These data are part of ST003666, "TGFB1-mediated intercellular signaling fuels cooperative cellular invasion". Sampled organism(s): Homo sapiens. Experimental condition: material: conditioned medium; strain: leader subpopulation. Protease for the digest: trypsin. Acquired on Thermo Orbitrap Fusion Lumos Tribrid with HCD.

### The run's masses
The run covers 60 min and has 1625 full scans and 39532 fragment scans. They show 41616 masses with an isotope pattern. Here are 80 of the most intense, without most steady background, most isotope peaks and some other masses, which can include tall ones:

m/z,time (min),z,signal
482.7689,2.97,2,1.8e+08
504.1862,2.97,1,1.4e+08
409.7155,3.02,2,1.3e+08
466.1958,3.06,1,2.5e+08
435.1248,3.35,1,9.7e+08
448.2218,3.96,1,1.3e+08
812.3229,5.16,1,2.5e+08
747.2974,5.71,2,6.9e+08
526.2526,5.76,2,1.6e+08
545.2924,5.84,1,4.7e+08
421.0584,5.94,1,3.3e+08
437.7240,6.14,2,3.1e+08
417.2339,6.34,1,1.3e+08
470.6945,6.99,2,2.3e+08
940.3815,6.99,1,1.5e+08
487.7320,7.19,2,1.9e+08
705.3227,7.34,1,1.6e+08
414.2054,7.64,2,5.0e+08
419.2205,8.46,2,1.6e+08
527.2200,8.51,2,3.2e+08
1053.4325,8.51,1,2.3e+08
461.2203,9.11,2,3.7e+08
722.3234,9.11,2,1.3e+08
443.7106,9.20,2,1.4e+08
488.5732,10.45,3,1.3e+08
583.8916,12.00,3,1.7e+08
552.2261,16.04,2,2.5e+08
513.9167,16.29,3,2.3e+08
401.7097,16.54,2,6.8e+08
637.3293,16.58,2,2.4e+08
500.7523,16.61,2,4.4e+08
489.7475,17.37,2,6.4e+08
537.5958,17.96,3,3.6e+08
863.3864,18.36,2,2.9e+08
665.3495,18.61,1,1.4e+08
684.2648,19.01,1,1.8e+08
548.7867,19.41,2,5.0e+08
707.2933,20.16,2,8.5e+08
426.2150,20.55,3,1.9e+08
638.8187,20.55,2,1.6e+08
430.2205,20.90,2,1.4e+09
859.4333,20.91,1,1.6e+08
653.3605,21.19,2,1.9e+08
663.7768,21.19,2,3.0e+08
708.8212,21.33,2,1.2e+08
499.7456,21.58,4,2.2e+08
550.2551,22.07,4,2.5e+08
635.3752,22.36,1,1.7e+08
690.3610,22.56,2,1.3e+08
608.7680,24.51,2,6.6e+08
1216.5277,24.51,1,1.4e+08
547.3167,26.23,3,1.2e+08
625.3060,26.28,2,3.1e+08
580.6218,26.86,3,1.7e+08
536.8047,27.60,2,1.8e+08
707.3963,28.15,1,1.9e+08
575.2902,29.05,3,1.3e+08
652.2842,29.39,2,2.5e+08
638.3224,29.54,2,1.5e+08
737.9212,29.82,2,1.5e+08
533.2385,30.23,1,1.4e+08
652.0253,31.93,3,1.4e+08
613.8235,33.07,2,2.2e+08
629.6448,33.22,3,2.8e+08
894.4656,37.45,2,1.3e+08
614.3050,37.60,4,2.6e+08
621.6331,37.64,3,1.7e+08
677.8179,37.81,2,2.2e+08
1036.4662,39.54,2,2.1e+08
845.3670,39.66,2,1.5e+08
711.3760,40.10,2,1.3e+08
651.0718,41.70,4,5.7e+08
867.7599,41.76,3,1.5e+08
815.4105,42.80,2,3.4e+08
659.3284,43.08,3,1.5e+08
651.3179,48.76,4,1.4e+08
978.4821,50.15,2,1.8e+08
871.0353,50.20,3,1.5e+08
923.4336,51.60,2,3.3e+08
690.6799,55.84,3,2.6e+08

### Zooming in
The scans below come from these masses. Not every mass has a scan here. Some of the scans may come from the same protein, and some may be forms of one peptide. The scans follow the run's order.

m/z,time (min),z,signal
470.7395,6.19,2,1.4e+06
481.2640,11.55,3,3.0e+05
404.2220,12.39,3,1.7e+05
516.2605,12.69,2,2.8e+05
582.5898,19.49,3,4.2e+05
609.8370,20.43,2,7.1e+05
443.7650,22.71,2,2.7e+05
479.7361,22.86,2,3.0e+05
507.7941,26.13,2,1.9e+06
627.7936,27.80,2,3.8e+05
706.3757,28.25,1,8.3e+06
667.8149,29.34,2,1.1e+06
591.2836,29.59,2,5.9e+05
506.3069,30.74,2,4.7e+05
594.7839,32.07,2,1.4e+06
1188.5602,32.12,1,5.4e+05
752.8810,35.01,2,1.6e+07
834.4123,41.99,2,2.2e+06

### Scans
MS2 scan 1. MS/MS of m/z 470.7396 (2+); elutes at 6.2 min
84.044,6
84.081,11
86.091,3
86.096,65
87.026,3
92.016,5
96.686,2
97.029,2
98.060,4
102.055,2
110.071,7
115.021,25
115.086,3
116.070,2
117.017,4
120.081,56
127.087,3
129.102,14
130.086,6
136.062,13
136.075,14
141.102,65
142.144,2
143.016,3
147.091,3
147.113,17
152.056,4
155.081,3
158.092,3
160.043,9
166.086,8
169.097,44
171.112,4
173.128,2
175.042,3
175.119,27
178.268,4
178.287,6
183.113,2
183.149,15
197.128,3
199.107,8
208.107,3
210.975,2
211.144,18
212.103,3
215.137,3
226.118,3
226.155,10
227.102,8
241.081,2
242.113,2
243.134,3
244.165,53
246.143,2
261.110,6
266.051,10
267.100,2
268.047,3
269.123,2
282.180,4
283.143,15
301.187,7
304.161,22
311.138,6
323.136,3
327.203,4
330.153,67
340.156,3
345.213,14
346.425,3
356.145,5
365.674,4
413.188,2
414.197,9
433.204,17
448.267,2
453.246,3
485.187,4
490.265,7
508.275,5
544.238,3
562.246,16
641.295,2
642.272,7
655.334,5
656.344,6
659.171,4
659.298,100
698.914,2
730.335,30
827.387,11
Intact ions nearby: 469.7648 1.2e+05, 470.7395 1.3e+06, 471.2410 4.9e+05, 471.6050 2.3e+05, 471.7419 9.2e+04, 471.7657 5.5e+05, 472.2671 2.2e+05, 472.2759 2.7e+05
Best candidate: IPAPEEER
Probability correct: 99%
Protein: Activator of 90 kDa heat shock protein ATPase homolog 1 (AHSA1, O95433)
Fragment matches:
| m/z | ion |
|---|---|
| 175.119 | y1+ |
| 304.161 | y2+ |
| 433.204 | y3+ |
| 562.246 | y4+ |
| 659.298 | y5+ |
| 330.153 | y5++ |
| 730.335 | y6+ |
| 365.674 | y6++ |
| 827.387 | y7+ |
| 414.197 | y7++ |
| 211.144 | b2+ |
| 282.180 | b3+ |
| 508.275 | b5+ |
| 158.092 | y1-NH3+ |
| 544.238 | y4-H2O+ |
| 642.272 | y5-NH3+ |
| 490.265 | b5-H2O+ |
| 183.149 | a2+ |
| 141.102 | internal-PA-CO |
| 169.097 | internal-PA |
| 199.107 | internal-PE-CO |
| 227.102 | internal-PE |
| 356.145 | internal-PEE |
| 485.187 | internal-PEEE |
| 84.044 | imm E-H2O |
| 86.096 | imm L/I |
| 102.055 | imm E |

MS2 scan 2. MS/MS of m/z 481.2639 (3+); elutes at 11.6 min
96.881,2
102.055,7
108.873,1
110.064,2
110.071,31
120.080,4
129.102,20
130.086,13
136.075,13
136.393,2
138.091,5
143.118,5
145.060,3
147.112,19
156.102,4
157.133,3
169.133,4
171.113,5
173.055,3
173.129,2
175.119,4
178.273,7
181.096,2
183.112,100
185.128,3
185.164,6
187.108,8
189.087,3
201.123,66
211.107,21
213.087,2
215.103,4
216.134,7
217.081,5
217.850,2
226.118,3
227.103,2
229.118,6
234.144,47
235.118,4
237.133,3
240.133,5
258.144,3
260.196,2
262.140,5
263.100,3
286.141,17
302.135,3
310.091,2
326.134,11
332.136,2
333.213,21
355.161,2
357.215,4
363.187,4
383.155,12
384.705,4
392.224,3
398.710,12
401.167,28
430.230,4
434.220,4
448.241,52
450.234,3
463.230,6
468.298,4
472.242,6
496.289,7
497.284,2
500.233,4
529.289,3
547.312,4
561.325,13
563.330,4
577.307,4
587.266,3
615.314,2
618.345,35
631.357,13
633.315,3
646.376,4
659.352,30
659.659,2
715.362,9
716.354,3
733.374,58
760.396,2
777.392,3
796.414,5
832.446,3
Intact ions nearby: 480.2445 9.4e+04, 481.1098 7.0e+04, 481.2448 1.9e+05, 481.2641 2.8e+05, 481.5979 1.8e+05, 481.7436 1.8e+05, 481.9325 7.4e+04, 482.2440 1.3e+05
Best candidate: REPLYHVIATDK
Probability correct: 99%
Protein: Protocadherin Fat 1 (FAT1, Q14517)
Fragment matches:
| m/z | ion |
|---|---|
| 147.112 | y1+ |
| 262.140 | y2+ |
| 363.187 | y3+ |
| 434.220 | y4+ |
| 547.312 | y5+ |
| 646.376 | y6+ |
| 392.224 | y7++ |
| 496.289 | b4+ |
| 659.352 | b5+ |
| 796.414 | b6+ |
| 398.710 | b6++ |
| 448.241 | b7++ |
| 129.102 | y1-H2O+ |
| 130.086 | y1-NH3+ |
| 529.289 | y5-H2O+ |
| 240.133 | b4-NH3++ |
| 631.357 | a5+ |
| 102.055 | imm E |
| 110.071 | imm H |
| 136.075 | imm Y |
Apparently also in the isolation window: EVDGLDVSK, charge 2, m/z 481.24; its peaks: b2+ 229.118, y2+ 234.144, y3+ 333.213, b4+ 401.167, y5+ 561.325, y6+ 618.345, y7+ 733.374, y8+ 832.446

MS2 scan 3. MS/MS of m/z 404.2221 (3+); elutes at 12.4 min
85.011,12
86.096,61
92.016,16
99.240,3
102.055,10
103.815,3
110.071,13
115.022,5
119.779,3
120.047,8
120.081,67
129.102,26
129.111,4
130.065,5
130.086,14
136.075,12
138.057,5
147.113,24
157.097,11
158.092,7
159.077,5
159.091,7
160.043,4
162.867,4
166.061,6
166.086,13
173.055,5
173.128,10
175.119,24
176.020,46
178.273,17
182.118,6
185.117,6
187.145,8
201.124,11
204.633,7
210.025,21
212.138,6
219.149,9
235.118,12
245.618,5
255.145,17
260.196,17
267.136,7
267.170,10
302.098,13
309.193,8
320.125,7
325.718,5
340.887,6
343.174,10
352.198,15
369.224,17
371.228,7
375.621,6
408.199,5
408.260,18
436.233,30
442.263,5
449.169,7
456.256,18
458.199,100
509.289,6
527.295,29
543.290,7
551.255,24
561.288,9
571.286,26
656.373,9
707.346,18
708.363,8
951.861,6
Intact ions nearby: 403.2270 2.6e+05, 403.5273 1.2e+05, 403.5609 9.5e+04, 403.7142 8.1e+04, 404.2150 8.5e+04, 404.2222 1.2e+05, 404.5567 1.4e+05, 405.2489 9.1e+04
Best candidate: RADDILASPPR
Probability correct: 99%
Protein: Collagen alpha-1(XVIII) chain (COL18A1, P39060)
Fragment matches:
| m/z | ion |
|---|---|
| 175.119 | y1+ |
| 369.224 | y3+ |
| 185.117 | y3++ |
| 456.256 | y4+ |
| 527.295 | y5+ |
| 343.174 | b3+ |
| 458.199 | b4+ |
| 571.286 | b5+ |
| 158.092 | y1-NH3+ |
| 255.145 | y2-NH3+ |
| 352.198 | y3-NH3+ |
| 509.289 | y5-H2O+ |
| 129.111 | a1+ |
| 543.290 | a5+ |
| 302.098 | internal-ADD |
| 86.096 | imm L/I |

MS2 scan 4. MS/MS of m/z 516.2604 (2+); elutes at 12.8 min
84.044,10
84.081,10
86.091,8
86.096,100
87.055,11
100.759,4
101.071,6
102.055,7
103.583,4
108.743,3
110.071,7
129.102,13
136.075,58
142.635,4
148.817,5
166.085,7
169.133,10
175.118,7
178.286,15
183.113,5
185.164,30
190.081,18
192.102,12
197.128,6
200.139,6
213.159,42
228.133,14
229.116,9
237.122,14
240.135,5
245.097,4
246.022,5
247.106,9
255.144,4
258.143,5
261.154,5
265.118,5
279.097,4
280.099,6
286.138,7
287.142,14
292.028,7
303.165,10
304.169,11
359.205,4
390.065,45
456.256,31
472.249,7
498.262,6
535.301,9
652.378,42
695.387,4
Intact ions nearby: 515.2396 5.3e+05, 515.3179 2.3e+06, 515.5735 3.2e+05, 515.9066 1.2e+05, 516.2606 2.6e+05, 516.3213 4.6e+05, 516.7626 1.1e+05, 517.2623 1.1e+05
Best candidate: YTDPVPSPR
Probability correct: 99%
Protein: Semaphorin-4C (SEMA4C, Q9C0C4)
Fragment matches:
| m/z | ion |
|---|---|
| 175.118 | y1+ |
| 359.205 | y3+ |
| 456.256 | y4+ |
| 652.378 | y6+ |
| 265.118 | b2+ |
| 255.144 | y2-NH3+ |
| 247.106 | b2-H2O+ |
| 237.122 | a2+ |
| 136.075 | imm Y |

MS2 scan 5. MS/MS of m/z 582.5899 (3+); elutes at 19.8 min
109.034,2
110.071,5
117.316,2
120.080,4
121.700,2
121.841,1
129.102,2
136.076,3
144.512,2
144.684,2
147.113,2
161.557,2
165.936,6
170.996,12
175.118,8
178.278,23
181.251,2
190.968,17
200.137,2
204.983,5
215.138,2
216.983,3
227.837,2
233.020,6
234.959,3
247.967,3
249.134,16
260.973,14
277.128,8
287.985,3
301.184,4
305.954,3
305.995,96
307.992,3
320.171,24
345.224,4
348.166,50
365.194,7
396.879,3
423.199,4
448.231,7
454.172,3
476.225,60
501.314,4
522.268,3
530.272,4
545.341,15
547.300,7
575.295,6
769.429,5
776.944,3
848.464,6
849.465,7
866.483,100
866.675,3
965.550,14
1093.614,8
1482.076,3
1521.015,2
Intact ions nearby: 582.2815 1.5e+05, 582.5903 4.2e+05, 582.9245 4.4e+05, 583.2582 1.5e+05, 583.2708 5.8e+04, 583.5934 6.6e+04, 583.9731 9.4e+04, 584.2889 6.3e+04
Best candidate: unassigned

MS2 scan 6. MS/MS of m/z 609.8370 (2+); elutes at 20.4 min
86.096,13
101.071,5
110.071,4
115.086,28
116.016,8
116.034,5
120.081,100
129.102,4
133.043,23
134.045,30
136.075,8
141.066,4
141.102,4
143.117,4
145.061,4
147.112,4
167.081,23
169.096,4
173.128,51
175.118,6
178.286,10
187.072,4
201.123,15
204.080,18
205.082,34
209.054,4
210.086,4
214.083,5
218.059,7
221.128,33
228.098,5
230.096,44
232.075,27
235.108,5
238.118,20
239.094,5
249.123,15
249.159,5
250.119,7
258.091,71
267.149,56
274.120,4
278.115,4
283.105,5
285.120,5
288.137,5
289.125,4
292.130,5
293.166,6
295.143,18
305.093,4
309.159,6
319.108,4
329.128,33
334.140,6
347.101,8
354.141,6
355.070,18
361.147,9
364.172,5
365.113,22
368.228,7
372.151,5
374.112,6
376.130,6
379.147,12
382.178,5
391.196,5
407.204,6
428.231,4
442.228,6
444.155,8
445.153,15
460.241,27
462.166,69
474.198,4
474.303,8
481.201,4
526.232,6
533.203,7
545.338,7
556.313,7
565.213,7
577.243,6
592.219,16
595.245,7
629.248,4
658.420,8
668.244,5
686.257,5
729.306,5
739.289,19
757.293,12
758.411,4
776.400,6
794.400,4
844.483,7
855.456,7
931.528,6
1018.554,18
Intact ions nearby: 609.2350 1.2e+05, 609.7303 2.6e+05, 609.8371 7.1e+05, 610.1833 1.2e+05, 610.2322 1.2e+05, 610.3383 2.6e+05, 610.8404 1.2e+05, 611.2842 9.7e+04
Best candidate: TVSSGELATVVR
Probability correct: 90%
Protein: Semaphorin-4C (SEMA4C, Q9C0C4)
Fragment matches:
| m/z | ion |
|---|---|
| 175.118 | y1+ |
| 474.303 | y4+ |
| 545.338 | y5+ |
| 658.420 | y6+ |
| 844.483 | y8+ |
| 931.528 | y9+ |
| 1018.554 | y10+ |
| 201.123 | b2+ |
| 173.128 | a2+ |
| 86.096 | imm L/I |

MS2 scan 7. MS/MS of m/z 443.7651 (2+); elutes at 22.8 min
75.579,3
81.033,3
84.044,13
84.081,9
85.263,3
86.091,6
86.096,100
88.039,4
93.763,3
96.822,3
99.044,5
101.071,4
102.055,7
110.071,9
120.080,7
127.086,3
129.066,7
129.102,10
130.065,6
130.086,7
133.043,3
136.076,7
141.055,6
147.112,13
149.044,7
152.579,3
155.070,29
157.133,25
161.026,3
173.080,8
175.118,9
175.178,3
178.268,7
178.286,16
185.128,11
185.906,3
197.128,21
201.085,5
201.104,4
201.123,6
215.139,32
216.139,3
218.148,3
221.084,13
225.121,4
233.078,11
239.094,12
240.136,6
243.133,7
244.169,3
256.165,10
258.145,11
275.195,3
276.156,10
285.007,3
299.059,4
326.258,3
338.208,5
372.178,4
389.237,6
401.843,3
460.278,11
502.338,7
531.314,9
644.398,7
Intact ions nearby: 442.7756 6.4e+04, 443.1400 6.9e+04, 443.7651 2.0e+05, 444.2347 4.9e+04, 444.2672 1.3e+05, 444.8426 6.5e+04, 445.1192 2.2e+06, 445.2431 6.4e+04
Best candidate: EILAALEK
Probability correct: 99%
Protein: Prosaposin (PSAP, P07602) (or a close relative)
Fragment matches:
| m/z | ion |
|---|---|
| 147.112 | y1+ |
| 276.156 | y2+ |
| 389.237 | y3+ |
| 460.278 | y4+ |
| 531.314 | y5+ |
| 644.398 | y6+ |
| 243.133 | b2+ |
| 129.102 | y1-H2O+ |
| 130.086 | y1-NH3+ |
| 258.145 | y2-H2O+ |
| 225.121 | b2-H2O+ |
| 338.208 | b3-H2O+ |
| 102.055 | a1+ |
| 215.139 | a2+ |
| 256.165 | internal-LAA |
| 84.044 | imm E-H2O |
| 84.081 | imm K-NH3 |
| 86.096 | imm L/I |

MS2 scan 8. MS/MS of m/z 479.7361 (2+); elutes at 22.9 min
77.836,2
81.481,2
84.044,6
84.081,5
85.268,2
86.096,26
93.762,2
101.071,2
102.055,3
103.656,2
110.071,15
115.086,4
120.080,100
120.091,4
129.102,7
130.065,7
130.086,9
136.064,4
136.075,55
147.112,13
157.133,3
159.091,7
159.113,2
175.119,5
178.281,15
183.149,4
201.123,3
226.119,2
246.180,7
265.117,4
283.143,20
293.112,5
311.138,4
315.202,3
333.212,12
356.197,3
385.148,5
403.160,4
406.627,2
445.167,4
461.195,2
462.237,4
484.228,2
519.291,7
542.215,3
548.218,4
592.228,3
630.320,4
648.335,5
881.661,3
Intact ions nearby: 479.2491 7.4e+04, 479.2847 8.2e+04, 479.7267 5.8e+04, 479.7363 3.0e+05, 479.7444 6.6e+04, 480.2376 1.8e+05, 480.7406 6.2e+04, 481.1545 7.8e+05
Best candidate: FYEWSVK
Probability correct: 99%
Protein: Activator of 90 kDa heat shock protein ATPase homolog 1 (AHSA1, O95433)
Fragment matches:
| m/z | ion |
|---|---|
| 147.112 | y1+ |
| 246.180 | y2+ |
| 333.212 | y3+ |
| 519.291 | y4+ |
| 648.335 | y5+ |
| 311.138 | b2+ |
| 129.102 | y1-H2O+ |
| 130.086 | y1-NH3+ |
| 315.202 | y3-H2O+ |
| 630.320 | y5-H2O+ |
| 283.143 | a2+ |
| 265.117 | internal-YE-CO |
| 293.112 | internal-YE |
| 385.148 | internal-EWS-H2O |
| 403.160 | internal-EWS |
| 84.044 | imm E-H2O |
| 84.081 | imm K-NH3 |
| 102.055 | imm E |
| 120.080 | imm F |
| 136.075 | imm Y |
| 159.091 | imm W |

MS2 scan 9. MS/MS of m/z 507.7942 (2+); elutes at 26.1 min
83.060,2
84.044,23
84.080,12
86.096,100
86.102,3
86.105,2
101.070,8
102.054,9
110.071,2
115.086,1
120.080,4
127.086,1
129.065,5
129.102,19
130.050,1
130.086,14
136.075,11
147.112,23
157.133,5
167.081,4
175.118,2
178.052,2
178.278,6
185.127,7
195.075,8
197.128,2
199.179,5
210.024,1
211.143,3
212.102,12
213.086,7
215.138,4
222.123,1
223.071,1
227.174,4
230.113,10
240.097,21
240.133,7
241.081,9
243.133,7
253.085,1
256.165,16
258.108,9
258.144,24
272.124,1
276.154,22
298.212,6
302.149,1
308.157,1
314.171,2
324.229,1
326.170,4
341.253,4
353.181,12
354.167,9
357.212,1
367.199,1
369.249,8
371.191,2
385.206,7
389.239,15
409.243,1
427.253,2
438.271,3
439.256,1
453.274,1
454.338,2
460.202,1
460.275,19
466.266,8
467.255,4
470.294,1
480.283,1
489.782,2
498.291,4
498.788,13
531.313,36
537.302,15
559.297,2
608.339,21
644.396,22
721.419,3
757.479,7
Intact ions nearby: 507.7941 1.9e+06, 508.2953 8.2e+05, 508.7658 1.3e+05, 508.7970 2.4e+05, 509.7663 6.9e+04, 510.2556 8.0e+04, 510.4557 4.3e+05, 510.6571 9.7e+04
Relative to scan 7, this peptide measures about 128.06 Da heavier. Recurring here: scan 7's y1+, y2+, y3+, y4+, y5+ and y6+. Moved by the same mass: that scan's b2+ to 371.191 (b3+ here).
Best candidate: QEILAALEK
Probability correct: 99%
Protein: Prosaposin (PSAP, P07602)
Fragment matches:
| m/z | ion |
|---|---|
| 147.112 | y1+ |
| 276.154 | y2+ |
| 389.239 | y3+ |
| 460.275 | y4+ |
| 531.313 | y5+ |
| 644.396 | y6+ |
| 757.479 | y7+ |
| 258.108 | b2+ |
| 371.191 | b3+ |
| 129.102 | y1-H2O+ |
| 130.086 | y1-NH3+ |
| 258.144 | y2-H2O+ |
| 240.097 | b2-H2O+ |
| 241.081 | b2-NH3+ |
| 353.181 | b3-H2O+ |
| 354.167 | b3-NH3+ |
| 466.266 | b4-H2O+ |
| 537.302 | b5-H2O+ |
| 608.339 | b6-H2O+ |
| 721.419 | b7-H2O+ |
| 101.070 | a1+ |
| 230.113 | a2+ |
| 498.788 | precursor-H2O++ |
| 157.133 | internal-LA-CO |
| 185.127 | internal-LA |
| 199.179 | internal-IL-CO |
| 215.138 | internal-EI-CO |
| 227.174 | internal-IL |
| 243.133 | internal-EI |
| 256.165 | internal-LAA |
| 298.212 | internal-ILA |
| 314.171 | internal-ALE |
| 369.249 | internal-ILAA |
| 385.206 | internal-AALE |
| 427.253 | internal-EILA |
| 84.044 | imm E-H2O |
| 84.080 | imm K-NH3 |
| 86.096 | imm L/I |
| 102.054 | imm E |

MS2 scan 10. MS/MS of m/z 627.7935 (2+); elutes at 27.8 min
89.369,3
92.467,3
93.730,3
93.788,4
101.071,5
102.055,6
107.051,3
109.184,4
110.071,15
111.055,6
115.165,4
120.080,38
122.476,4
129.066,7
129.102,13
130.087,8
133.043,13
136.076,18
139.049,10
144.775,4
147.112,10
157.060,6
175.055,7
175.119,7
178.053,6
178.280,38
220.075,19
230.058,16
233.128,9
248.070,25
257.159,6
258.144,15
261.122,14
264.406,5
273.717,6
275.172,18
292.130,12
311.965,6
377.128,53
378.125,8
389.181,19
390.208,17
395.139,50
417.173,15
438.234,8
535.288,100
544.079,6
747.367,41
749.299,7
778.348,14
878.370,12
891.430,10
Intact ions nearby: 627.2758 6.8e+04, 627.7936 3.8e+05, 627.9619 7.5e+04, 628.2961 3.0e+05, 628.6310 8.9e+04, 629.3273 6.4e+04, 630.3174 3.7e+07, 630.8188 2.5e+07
Best candidate: C(cam)SFLPDPYQK
Probability correct: 99%
Protein: Prosaposin (PSAP, P07602)
Fragment matches:
| m/z | ion |
|---|---|
| 147.112 | y1+ |
| 275.172 | y2+ |
| 438.234 | y3+ |
| 535.288 | y4+ |
| 747.367 | y6+ |
| 248.070 | b2+ |
| 395.139 | b3+ |
| 129.102 | y1-H2O+ |
| 130.087 | y1-NH3+ |
| 257.159 | y2-H2O+ |
| 258.144 | y2-NH3+ |
| 230.058 | b2-H2O+ |
| 377.128 | b3-H2O+ |
| 133.043 | a1+ |
| 220.075 | a2+ |
| 233.128 | internal-PY-CO |
| 261.122 | internal-PY |
| 292.130 | internal-YQ |
| 389.181 | internal-PYQ |
| 101.071 | imm Q |
| 120.080 | imm F |
| 136.076 | imm Y |

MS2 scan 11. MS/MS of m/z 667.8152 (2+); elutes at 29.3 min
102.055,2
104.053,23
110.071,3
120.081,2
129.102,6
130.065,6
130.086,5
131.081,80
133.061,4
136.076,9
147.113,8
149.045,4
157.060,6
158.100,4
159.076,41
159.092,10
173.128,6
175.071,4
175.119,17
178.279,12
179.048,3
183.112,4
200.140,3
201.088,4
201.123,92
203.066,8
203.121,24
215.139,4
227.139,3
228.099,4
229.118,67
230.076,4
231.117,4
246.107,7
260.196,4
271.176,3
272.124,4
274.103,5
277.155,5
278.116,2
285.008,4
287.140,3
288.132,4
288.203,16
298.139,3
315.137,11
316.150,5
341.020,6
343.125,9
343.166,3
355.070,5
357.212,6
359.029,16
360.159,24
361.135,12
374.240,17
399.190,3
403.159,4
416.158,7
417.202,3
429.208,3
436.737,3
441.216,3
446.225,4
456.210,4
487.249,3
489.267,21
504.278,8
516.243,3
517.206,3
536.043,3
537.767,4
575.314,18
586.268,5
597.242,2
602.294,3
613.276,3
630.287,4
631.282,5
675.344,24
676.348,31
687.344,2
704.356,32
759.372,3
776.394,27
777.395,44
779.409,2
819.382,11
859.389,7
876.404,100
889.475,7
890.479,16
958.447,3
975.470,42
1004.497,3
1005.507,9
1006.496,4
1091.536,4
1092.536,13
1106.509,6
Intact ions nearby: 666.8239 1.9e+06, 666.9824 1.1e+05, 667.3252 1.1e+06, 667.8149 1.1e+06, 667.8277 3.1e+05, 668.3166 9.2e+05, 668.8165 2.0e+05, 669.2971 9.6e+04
Best candidate: DLMVGDEASELR
Probability correct: 99%
Protein: Actin-related protein 2 (ACTR2, P61160)
Fragment matches:
| m/z | ion |
|---|---|
| 175.119 | y1+ |
| 288.203 | y2+ |
| 504.278 | y4+ |
| 575.314 | y5+ |
| 704.356 | y6+ |
| 819.382 | y7+ |
| 876.404 | y8+ |
| 975.470 | y9+ |
| 1106.509 | y10+ |
| 229.118 | b2+ |
| 360.159 | b3+ |
| 516.243 | b5+ |
| 271.176 | y2-NH3+ |
| 487.249 | y4-NH3+ |
| 958.447 | y9-NH3+ |
| 441.216 | b4-H2O+ |
| 201.123 | a2+ |
| 131.081 | internal-AS-CO |
| 159.076 | internal-AS |
| 201.088 | internal-EA |
| 203.121 | internal-MV-CO |
| 231.117 | internal-MV |
| 272.124 | internal-VGD |
| 102.055 | imm E |
| 104.053 | imm M |

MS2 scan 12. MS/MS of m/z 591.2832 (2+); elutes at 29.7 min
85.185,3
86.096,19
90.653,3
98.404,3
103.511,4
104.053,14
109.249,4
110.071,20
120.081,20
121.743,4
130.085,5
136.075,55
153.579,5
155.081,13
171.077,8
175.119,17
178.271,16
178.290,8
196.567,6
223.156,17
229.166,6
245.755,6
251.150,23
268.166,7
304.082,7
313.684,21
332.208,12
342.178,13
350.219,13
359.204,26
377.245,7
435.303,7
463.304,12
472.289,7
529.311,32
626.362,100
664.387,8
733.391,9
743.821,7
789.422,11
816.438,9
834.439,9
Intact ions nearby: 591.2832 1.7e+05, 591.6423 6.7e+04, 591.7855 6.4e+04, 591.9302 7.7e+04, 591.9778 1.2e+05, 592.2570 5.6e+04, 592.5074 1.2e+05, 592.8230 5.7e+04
Best candidate: GSTM(ox)YPGLPSR
Probability correct: 99%
Protein: Actin-related protein 2 (ACTR2, P61160)
Fragment matches:
| m/z | ion |
|---|---|
| 175.119 | y1+ |
| 359.204 | y3+ |
| 472.289 | y4+ |
| 529.311 | y5+ |
| 626.362 | y6+ |
| 313.684 | y6++ |
| 789.422 | y7+ |
| 342.178 | y3-NH3+ |
| 155.081 | internal-PG |
| 268.166 | internal-PGL |
| 86.096 | imm L/I |
| 104.053 | imm M |
| 136.075 | imm Y |

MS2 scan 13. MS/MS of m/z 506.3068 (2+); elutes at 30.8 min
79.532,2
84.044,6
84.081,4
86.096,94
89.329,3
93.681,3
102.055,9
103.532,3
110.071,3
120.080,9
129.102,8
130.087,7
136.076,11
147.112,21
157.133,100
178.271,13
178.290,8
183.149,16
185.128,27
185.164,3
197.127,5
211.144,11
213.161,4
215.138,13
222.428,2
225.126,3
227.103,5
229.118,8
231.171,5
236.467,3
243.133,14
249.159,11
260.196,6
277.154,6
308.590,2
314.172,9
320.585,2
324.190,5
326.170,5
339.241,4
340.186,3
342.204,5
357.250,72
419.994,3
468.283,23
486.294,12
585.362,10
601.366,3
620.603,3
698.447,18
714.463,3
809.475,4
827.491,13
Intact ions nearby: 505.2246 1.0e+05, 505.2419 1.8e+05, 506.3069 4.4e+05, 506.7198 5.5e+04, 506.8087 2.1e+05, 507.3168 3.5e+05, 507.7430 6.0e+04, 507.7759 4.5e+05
Best candidate: ALELVEPIK
Probability correct: 99%
Protein: Prosaposin (PSAP, P07602)
Fragment matches:
| m/z | ion |
|---|---|
| 147.112 | y1+ |
| 260.196 | y2+ |
| 357.250 | y3+ |
| 486.294 | y4+ |
| 585.362 | y5+ |
| 698.447 | y6+ |
| 827.491 | y7+ |
| 185.128 | b2+ |
| 314.172 | b3+ |
| 129.102 | y1-H2O+ |
| 130.087 | y1-NH3+ |
| 339.241 | y3-H2O+ |
| 468.283 | y4-H2O+ |
| 809.475 | y7-H2O+ |
| 157.133 | a2+ |
| 183.149 | internal-PI-CO |
| 185.164 | internal-LV-CO |
| 211.144 | internal-PI |
| 213.161 | internal-LV |
| 215.138 | internal-LE-CO |
| 225.126 | internal-LE-H2O |
| 227.103 | internal-EP |
| 229.118 | internal-VE |
| 243.133 | internal-LE |
| 324.190 | internal-ELV-H2O |
| 326.170 | internal-VEP |
| 340.186 | internal-EPI |
| 342.204 | internal-ELV |
| 84.044 | imm E-H2O |
| 84.081 | imm K-NH3 |
| 86.096 | imm L/I |
| 102.055 | imm E |

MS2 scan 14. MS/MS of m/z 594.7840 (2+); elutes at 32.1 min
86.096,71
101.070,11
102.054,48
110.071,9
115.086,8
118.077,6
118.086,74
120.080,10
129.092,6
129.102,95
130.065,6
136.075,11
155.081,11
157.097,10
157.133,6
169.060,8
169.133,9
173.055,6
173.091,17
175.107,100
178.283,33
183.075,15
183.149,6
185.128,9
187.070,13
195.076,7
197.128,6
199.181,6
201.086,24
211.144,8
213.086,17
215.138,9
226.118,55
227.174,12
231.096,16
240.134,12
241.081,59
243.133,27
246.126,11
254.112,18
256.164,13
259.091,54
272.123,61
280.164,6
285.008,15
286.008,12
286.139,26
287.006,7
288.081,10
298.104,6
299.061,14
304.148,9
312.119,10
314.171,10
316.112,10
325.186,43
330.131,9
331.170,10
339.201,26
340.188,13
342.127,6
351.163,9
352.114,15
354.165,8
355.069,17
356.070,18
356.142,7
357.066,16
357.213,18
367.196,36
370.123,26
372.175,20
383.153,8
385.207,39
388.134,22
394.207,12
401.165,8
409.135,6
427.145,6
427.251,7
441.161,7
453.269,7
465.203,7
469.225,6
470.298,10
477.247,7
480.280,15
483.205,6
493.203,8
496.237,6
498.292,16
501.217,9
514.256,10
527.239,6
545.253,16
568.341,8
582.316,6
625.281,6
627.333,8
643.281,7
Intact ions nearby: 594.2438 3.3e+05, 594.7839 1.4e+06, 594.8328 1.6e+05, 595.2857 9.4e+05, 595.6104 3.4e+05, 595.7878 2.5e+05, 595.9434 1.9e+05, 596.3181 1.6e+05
Best candidate: EAALLEEEEGV
Probability correct: 99%
Protein: Melanoma-associated antigen 4 (MAGEA4, P43358)
Fragment matches:
| m/z | ion |
|---|---|
| 118.086 | y1+ |
| 175.107 | y2+ |
| 304.148 | y3+ |
| 201.086 | b2+ |
| 272.123 | b3+ |
| 385.207 | b4+ |
| 498.292 | b5+ |
| 627.333 | b6+ |
| 157.097 | y2-H2O+ |
| 286.139 | y3-H2O+ |
| 183.075 | b2-H2O+ |
| 254.112 | b3-H2O+ |
| 367.196 | b4-H2O+ |
| 480.280 | b5-H2O+ |
| 102.054 | a1+ |
| 173.091 | a2+ |
| 357.213 | a4+ |
| 470.298 | a5+ |
| 256.164 | internal-AAL |
| 298.104 | internal-EEG-H2O |
| 316.112 | internal-EEG |
| 354.165 | internal-LEE-H2O |
| 370.123 | internal-EEE-H2O |
| 372.175 | internal-LEE |
| 388.134 | internal-EEE |
| 427.251 | internal-ALLE |
| 501.217 | internal-LEEE |
| 86.096 | imm L/I |

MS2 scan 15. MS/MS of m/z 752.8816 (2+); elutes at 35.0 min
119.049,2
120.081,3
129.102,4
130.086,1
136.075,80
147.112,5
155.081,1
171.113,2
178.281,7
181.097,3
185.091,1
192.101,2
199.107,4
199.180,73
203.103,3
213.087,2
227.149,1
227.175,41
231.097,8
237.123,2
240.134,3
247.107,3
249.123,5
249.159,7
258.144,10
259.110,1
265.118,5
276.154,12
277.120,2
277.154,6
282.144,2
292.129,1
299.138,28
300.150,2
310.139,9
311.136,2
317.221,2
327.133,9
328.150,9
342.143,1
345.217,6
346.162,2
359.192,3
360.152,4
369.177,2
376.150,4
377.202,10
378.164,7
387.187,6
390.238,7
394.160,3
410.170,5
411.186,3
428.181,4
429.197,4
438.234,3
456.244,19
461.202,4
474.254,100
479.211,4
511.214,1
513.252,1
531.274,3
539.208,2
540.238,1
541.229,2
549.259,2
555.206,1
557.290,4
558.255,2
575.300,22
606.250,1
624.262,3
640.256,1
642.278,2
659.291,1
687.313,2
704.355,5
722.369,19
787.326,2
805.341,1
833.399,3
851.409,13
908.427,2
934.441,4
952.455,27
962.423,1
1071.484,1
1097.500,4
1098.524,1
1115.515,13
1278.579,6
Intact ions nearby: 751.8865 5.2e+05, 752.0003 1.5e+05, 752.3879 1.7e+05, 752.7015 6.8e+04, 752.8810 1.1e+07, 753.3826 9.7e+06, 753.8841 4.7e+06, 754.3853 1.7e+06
Best candidate: LLYYTEFTPTEK
Probability correct: 99%
Protein: Beta-2-microglobulin (B2M, P61769)
Fragment matches:
| m/z | ion |
|---|---|
| 147.112 | y1+ |
| 276.154 | y2+ |
| 377.202 | y3+ |
| 474.254 | y4+ |
| 575.300 | y5+ |
| 722.369 | y6+ |
| 851.409 | y7+ |
| 952.455 | y8+ |
| 1115.515 | y9+ |
| 1278.579 | y10+ |
| 227.175 | b2+ |
| 390.238 | b3+ |
| 129.102 | y1-H2O+ |
| 130.086 | y1-NH3+ |
| 258.144 | y2-H2O+ |
| 359.192 | y3-H2O+ |
| 456.244 | y4-H2O+ |
| 557.290 | y5-H2O+ |
| 704.355 | y6-H2O+ |
| 833.399 | y7-H2O+ |
| 934.441 | y8-H2O+ |
| 1097.500 | y9-H2O+ |
| 549.259 | y9-H2O++ |
| 199.180 | a2+ |
| 171.113 | internal-TP-CO |
| 181.097 | internal-TP-H2O |
| 199.107 | internal-TP |
| 203.103 | internal-TE-CO |
| 213.087 | internal-TE-H2O |
| 231.097 | internal-TE |
| 237.123 | internal-YT-CO |
| 247.107 | internal-YT-H2O |
| 249.123 | internal-FT |
| 249.159 | internal-LY-CO |
| 265.118 | internal-YT |
| 277.154 | internal-LY |
| 299.138 | internal-YY-CO |
| 310.139 | internal-PTE-H2O |
| 327.133 | internal-YY |
| 328.150 | internal-PTE |
| 360.152 | internal-TEF-H2O |
| 376.150 | internal-YTE-H2O |
| 378.164 | internal-TEF |
| 394.160 | internal-YTE |
| 410.170 | internal-YYT-H2O |
| 428.181 | internal-YYT |
| 429.197 | internal-TPTE |
| 479.211 | internal-TEFT |
| 541.229 | internal-YTEF |
| 120.081 | imm F |
| 136.075 | imm Y |

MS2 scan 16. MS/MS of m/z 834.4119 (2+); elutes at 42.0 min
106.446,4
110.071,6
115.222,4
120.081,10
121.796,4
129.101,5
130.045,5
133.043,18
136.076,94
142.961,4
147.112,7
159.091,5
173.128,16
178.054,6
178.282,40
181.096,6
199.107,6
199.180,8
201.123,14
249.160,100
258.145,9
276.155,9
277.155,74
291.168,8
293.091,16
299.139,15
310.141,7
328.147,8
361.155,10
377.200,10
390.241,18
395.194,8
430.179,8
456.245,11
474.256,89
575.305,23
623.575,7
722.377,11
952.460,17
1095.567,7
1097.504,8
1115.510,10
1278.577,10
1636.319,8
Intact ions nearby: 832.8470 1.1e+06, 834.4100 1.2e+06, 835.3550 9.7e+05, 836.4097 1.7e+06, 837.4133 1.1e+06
Against scan 15, this peptide measures about 163.06 Da heavier. Shared peaks include scan 15's y2+, y3+, y4+, y5+, y6+, y8+, y9+ and y10+. Shifted by that mass: scan 15's b2+ to 390.241 (b3+ here).
Best candidate: YLLYYTEFTPTEK
Probability correct: 99%
Protein: Beta-2-microglobulin (B2M, P61769)
Fragment matches:
| m/z | ion |
|---|---|
| 147.112 | y1+ |
| 276.155 | y2+ |
| 377.200 | y3+ |
| 474.256 | y4+ |
| 575.305 | y5+ |
| 722.377 | y6+ |
| 952.460 | y8+ |
| 1115.510 | y9+ |
| 1278.577 | y10+ |
| 277.155 | b2+ |
| 390.241 | b3+ |
| 129.101 | y1-H2O+ |
| 258.145 | y2-H2O+ |
| 456.245 | y4-H2O+ |
| 1097.504 | y9-H2O+ |
| 249.160 | a2+ |
| 181.096 | internal-TP-H2O |
| 199.107 | internal-TP |
| 120.081 | imm F |
| 136.076 | imm Y |

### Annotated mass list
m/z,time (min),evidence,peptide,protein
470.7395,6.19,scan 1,IPAPEEER,AHSA1
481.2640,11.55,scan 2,REPLYHVIATDK,FAT1
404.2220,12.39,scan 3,RADDILASPPR,COL18A1
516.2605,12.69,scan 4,YTDPVPSPR,SEMA4C
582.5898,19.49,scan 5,unassigned,-
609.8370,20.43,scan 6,TVSSGELATVVR,SEMA4C
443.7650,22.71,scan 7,EILAALEK,PSAP (or a close relative)
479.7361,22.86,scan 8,FYEWSVK,AHSA1
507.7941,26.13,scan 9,QEILAALEK,PSAP
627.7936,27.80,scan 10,C(cam)SFLPDPYQK,PSAP
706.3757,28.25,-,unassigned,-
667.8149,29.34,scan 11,DLMVGDEASELR,ACTR2
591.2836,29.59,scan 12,GSTM(ox)YPGLPSR,ACTR2
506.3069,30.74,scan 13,ALELVEPIK,PSAP
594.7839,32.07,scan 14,EAALLEEEEGV,MAGEA4
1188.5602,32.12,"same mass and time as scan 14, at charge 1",EAALLEEEEGV,MAGEA4
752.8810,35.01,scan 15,LLYYTEFTPTEK,B2M
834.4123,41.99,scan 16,YLLYYTEFTPTEK,B2M

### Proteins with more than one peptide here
- Scans 1 and 8: 2 peptides of Activator of 90 kDa heat shock protein ATPase homolog 1 (AHSA1, O95433). These scans cover residues 80-86 and 307-314 of its 338 residues.
- Scans 4 and 6: 2 peptides of Semaphorin-4C (SEMA4C, Q9C0C4). These scans cover residues 32-43 and 358-366 of its 833 residues.
- Scans 7, 9, 10 and 13: 4 peptides of Prosaposin (PSAP, P07602). These scans cover residues 295-303, 430-438 and 440-449 of its 524 residues. 1 of the peptides could also come from a close relative.
- Scans 11 and 12: 2 peptides of Actin-related protein 2 (ACTR2, P61160). These scans cover residues 54-65 and 306-316 of its 394 residues.
- Scans 15 and 16: 2 peptides of Beta-2-microglobulin (B2M, P61769). These scans cover residues 83-95 of its 119 residues.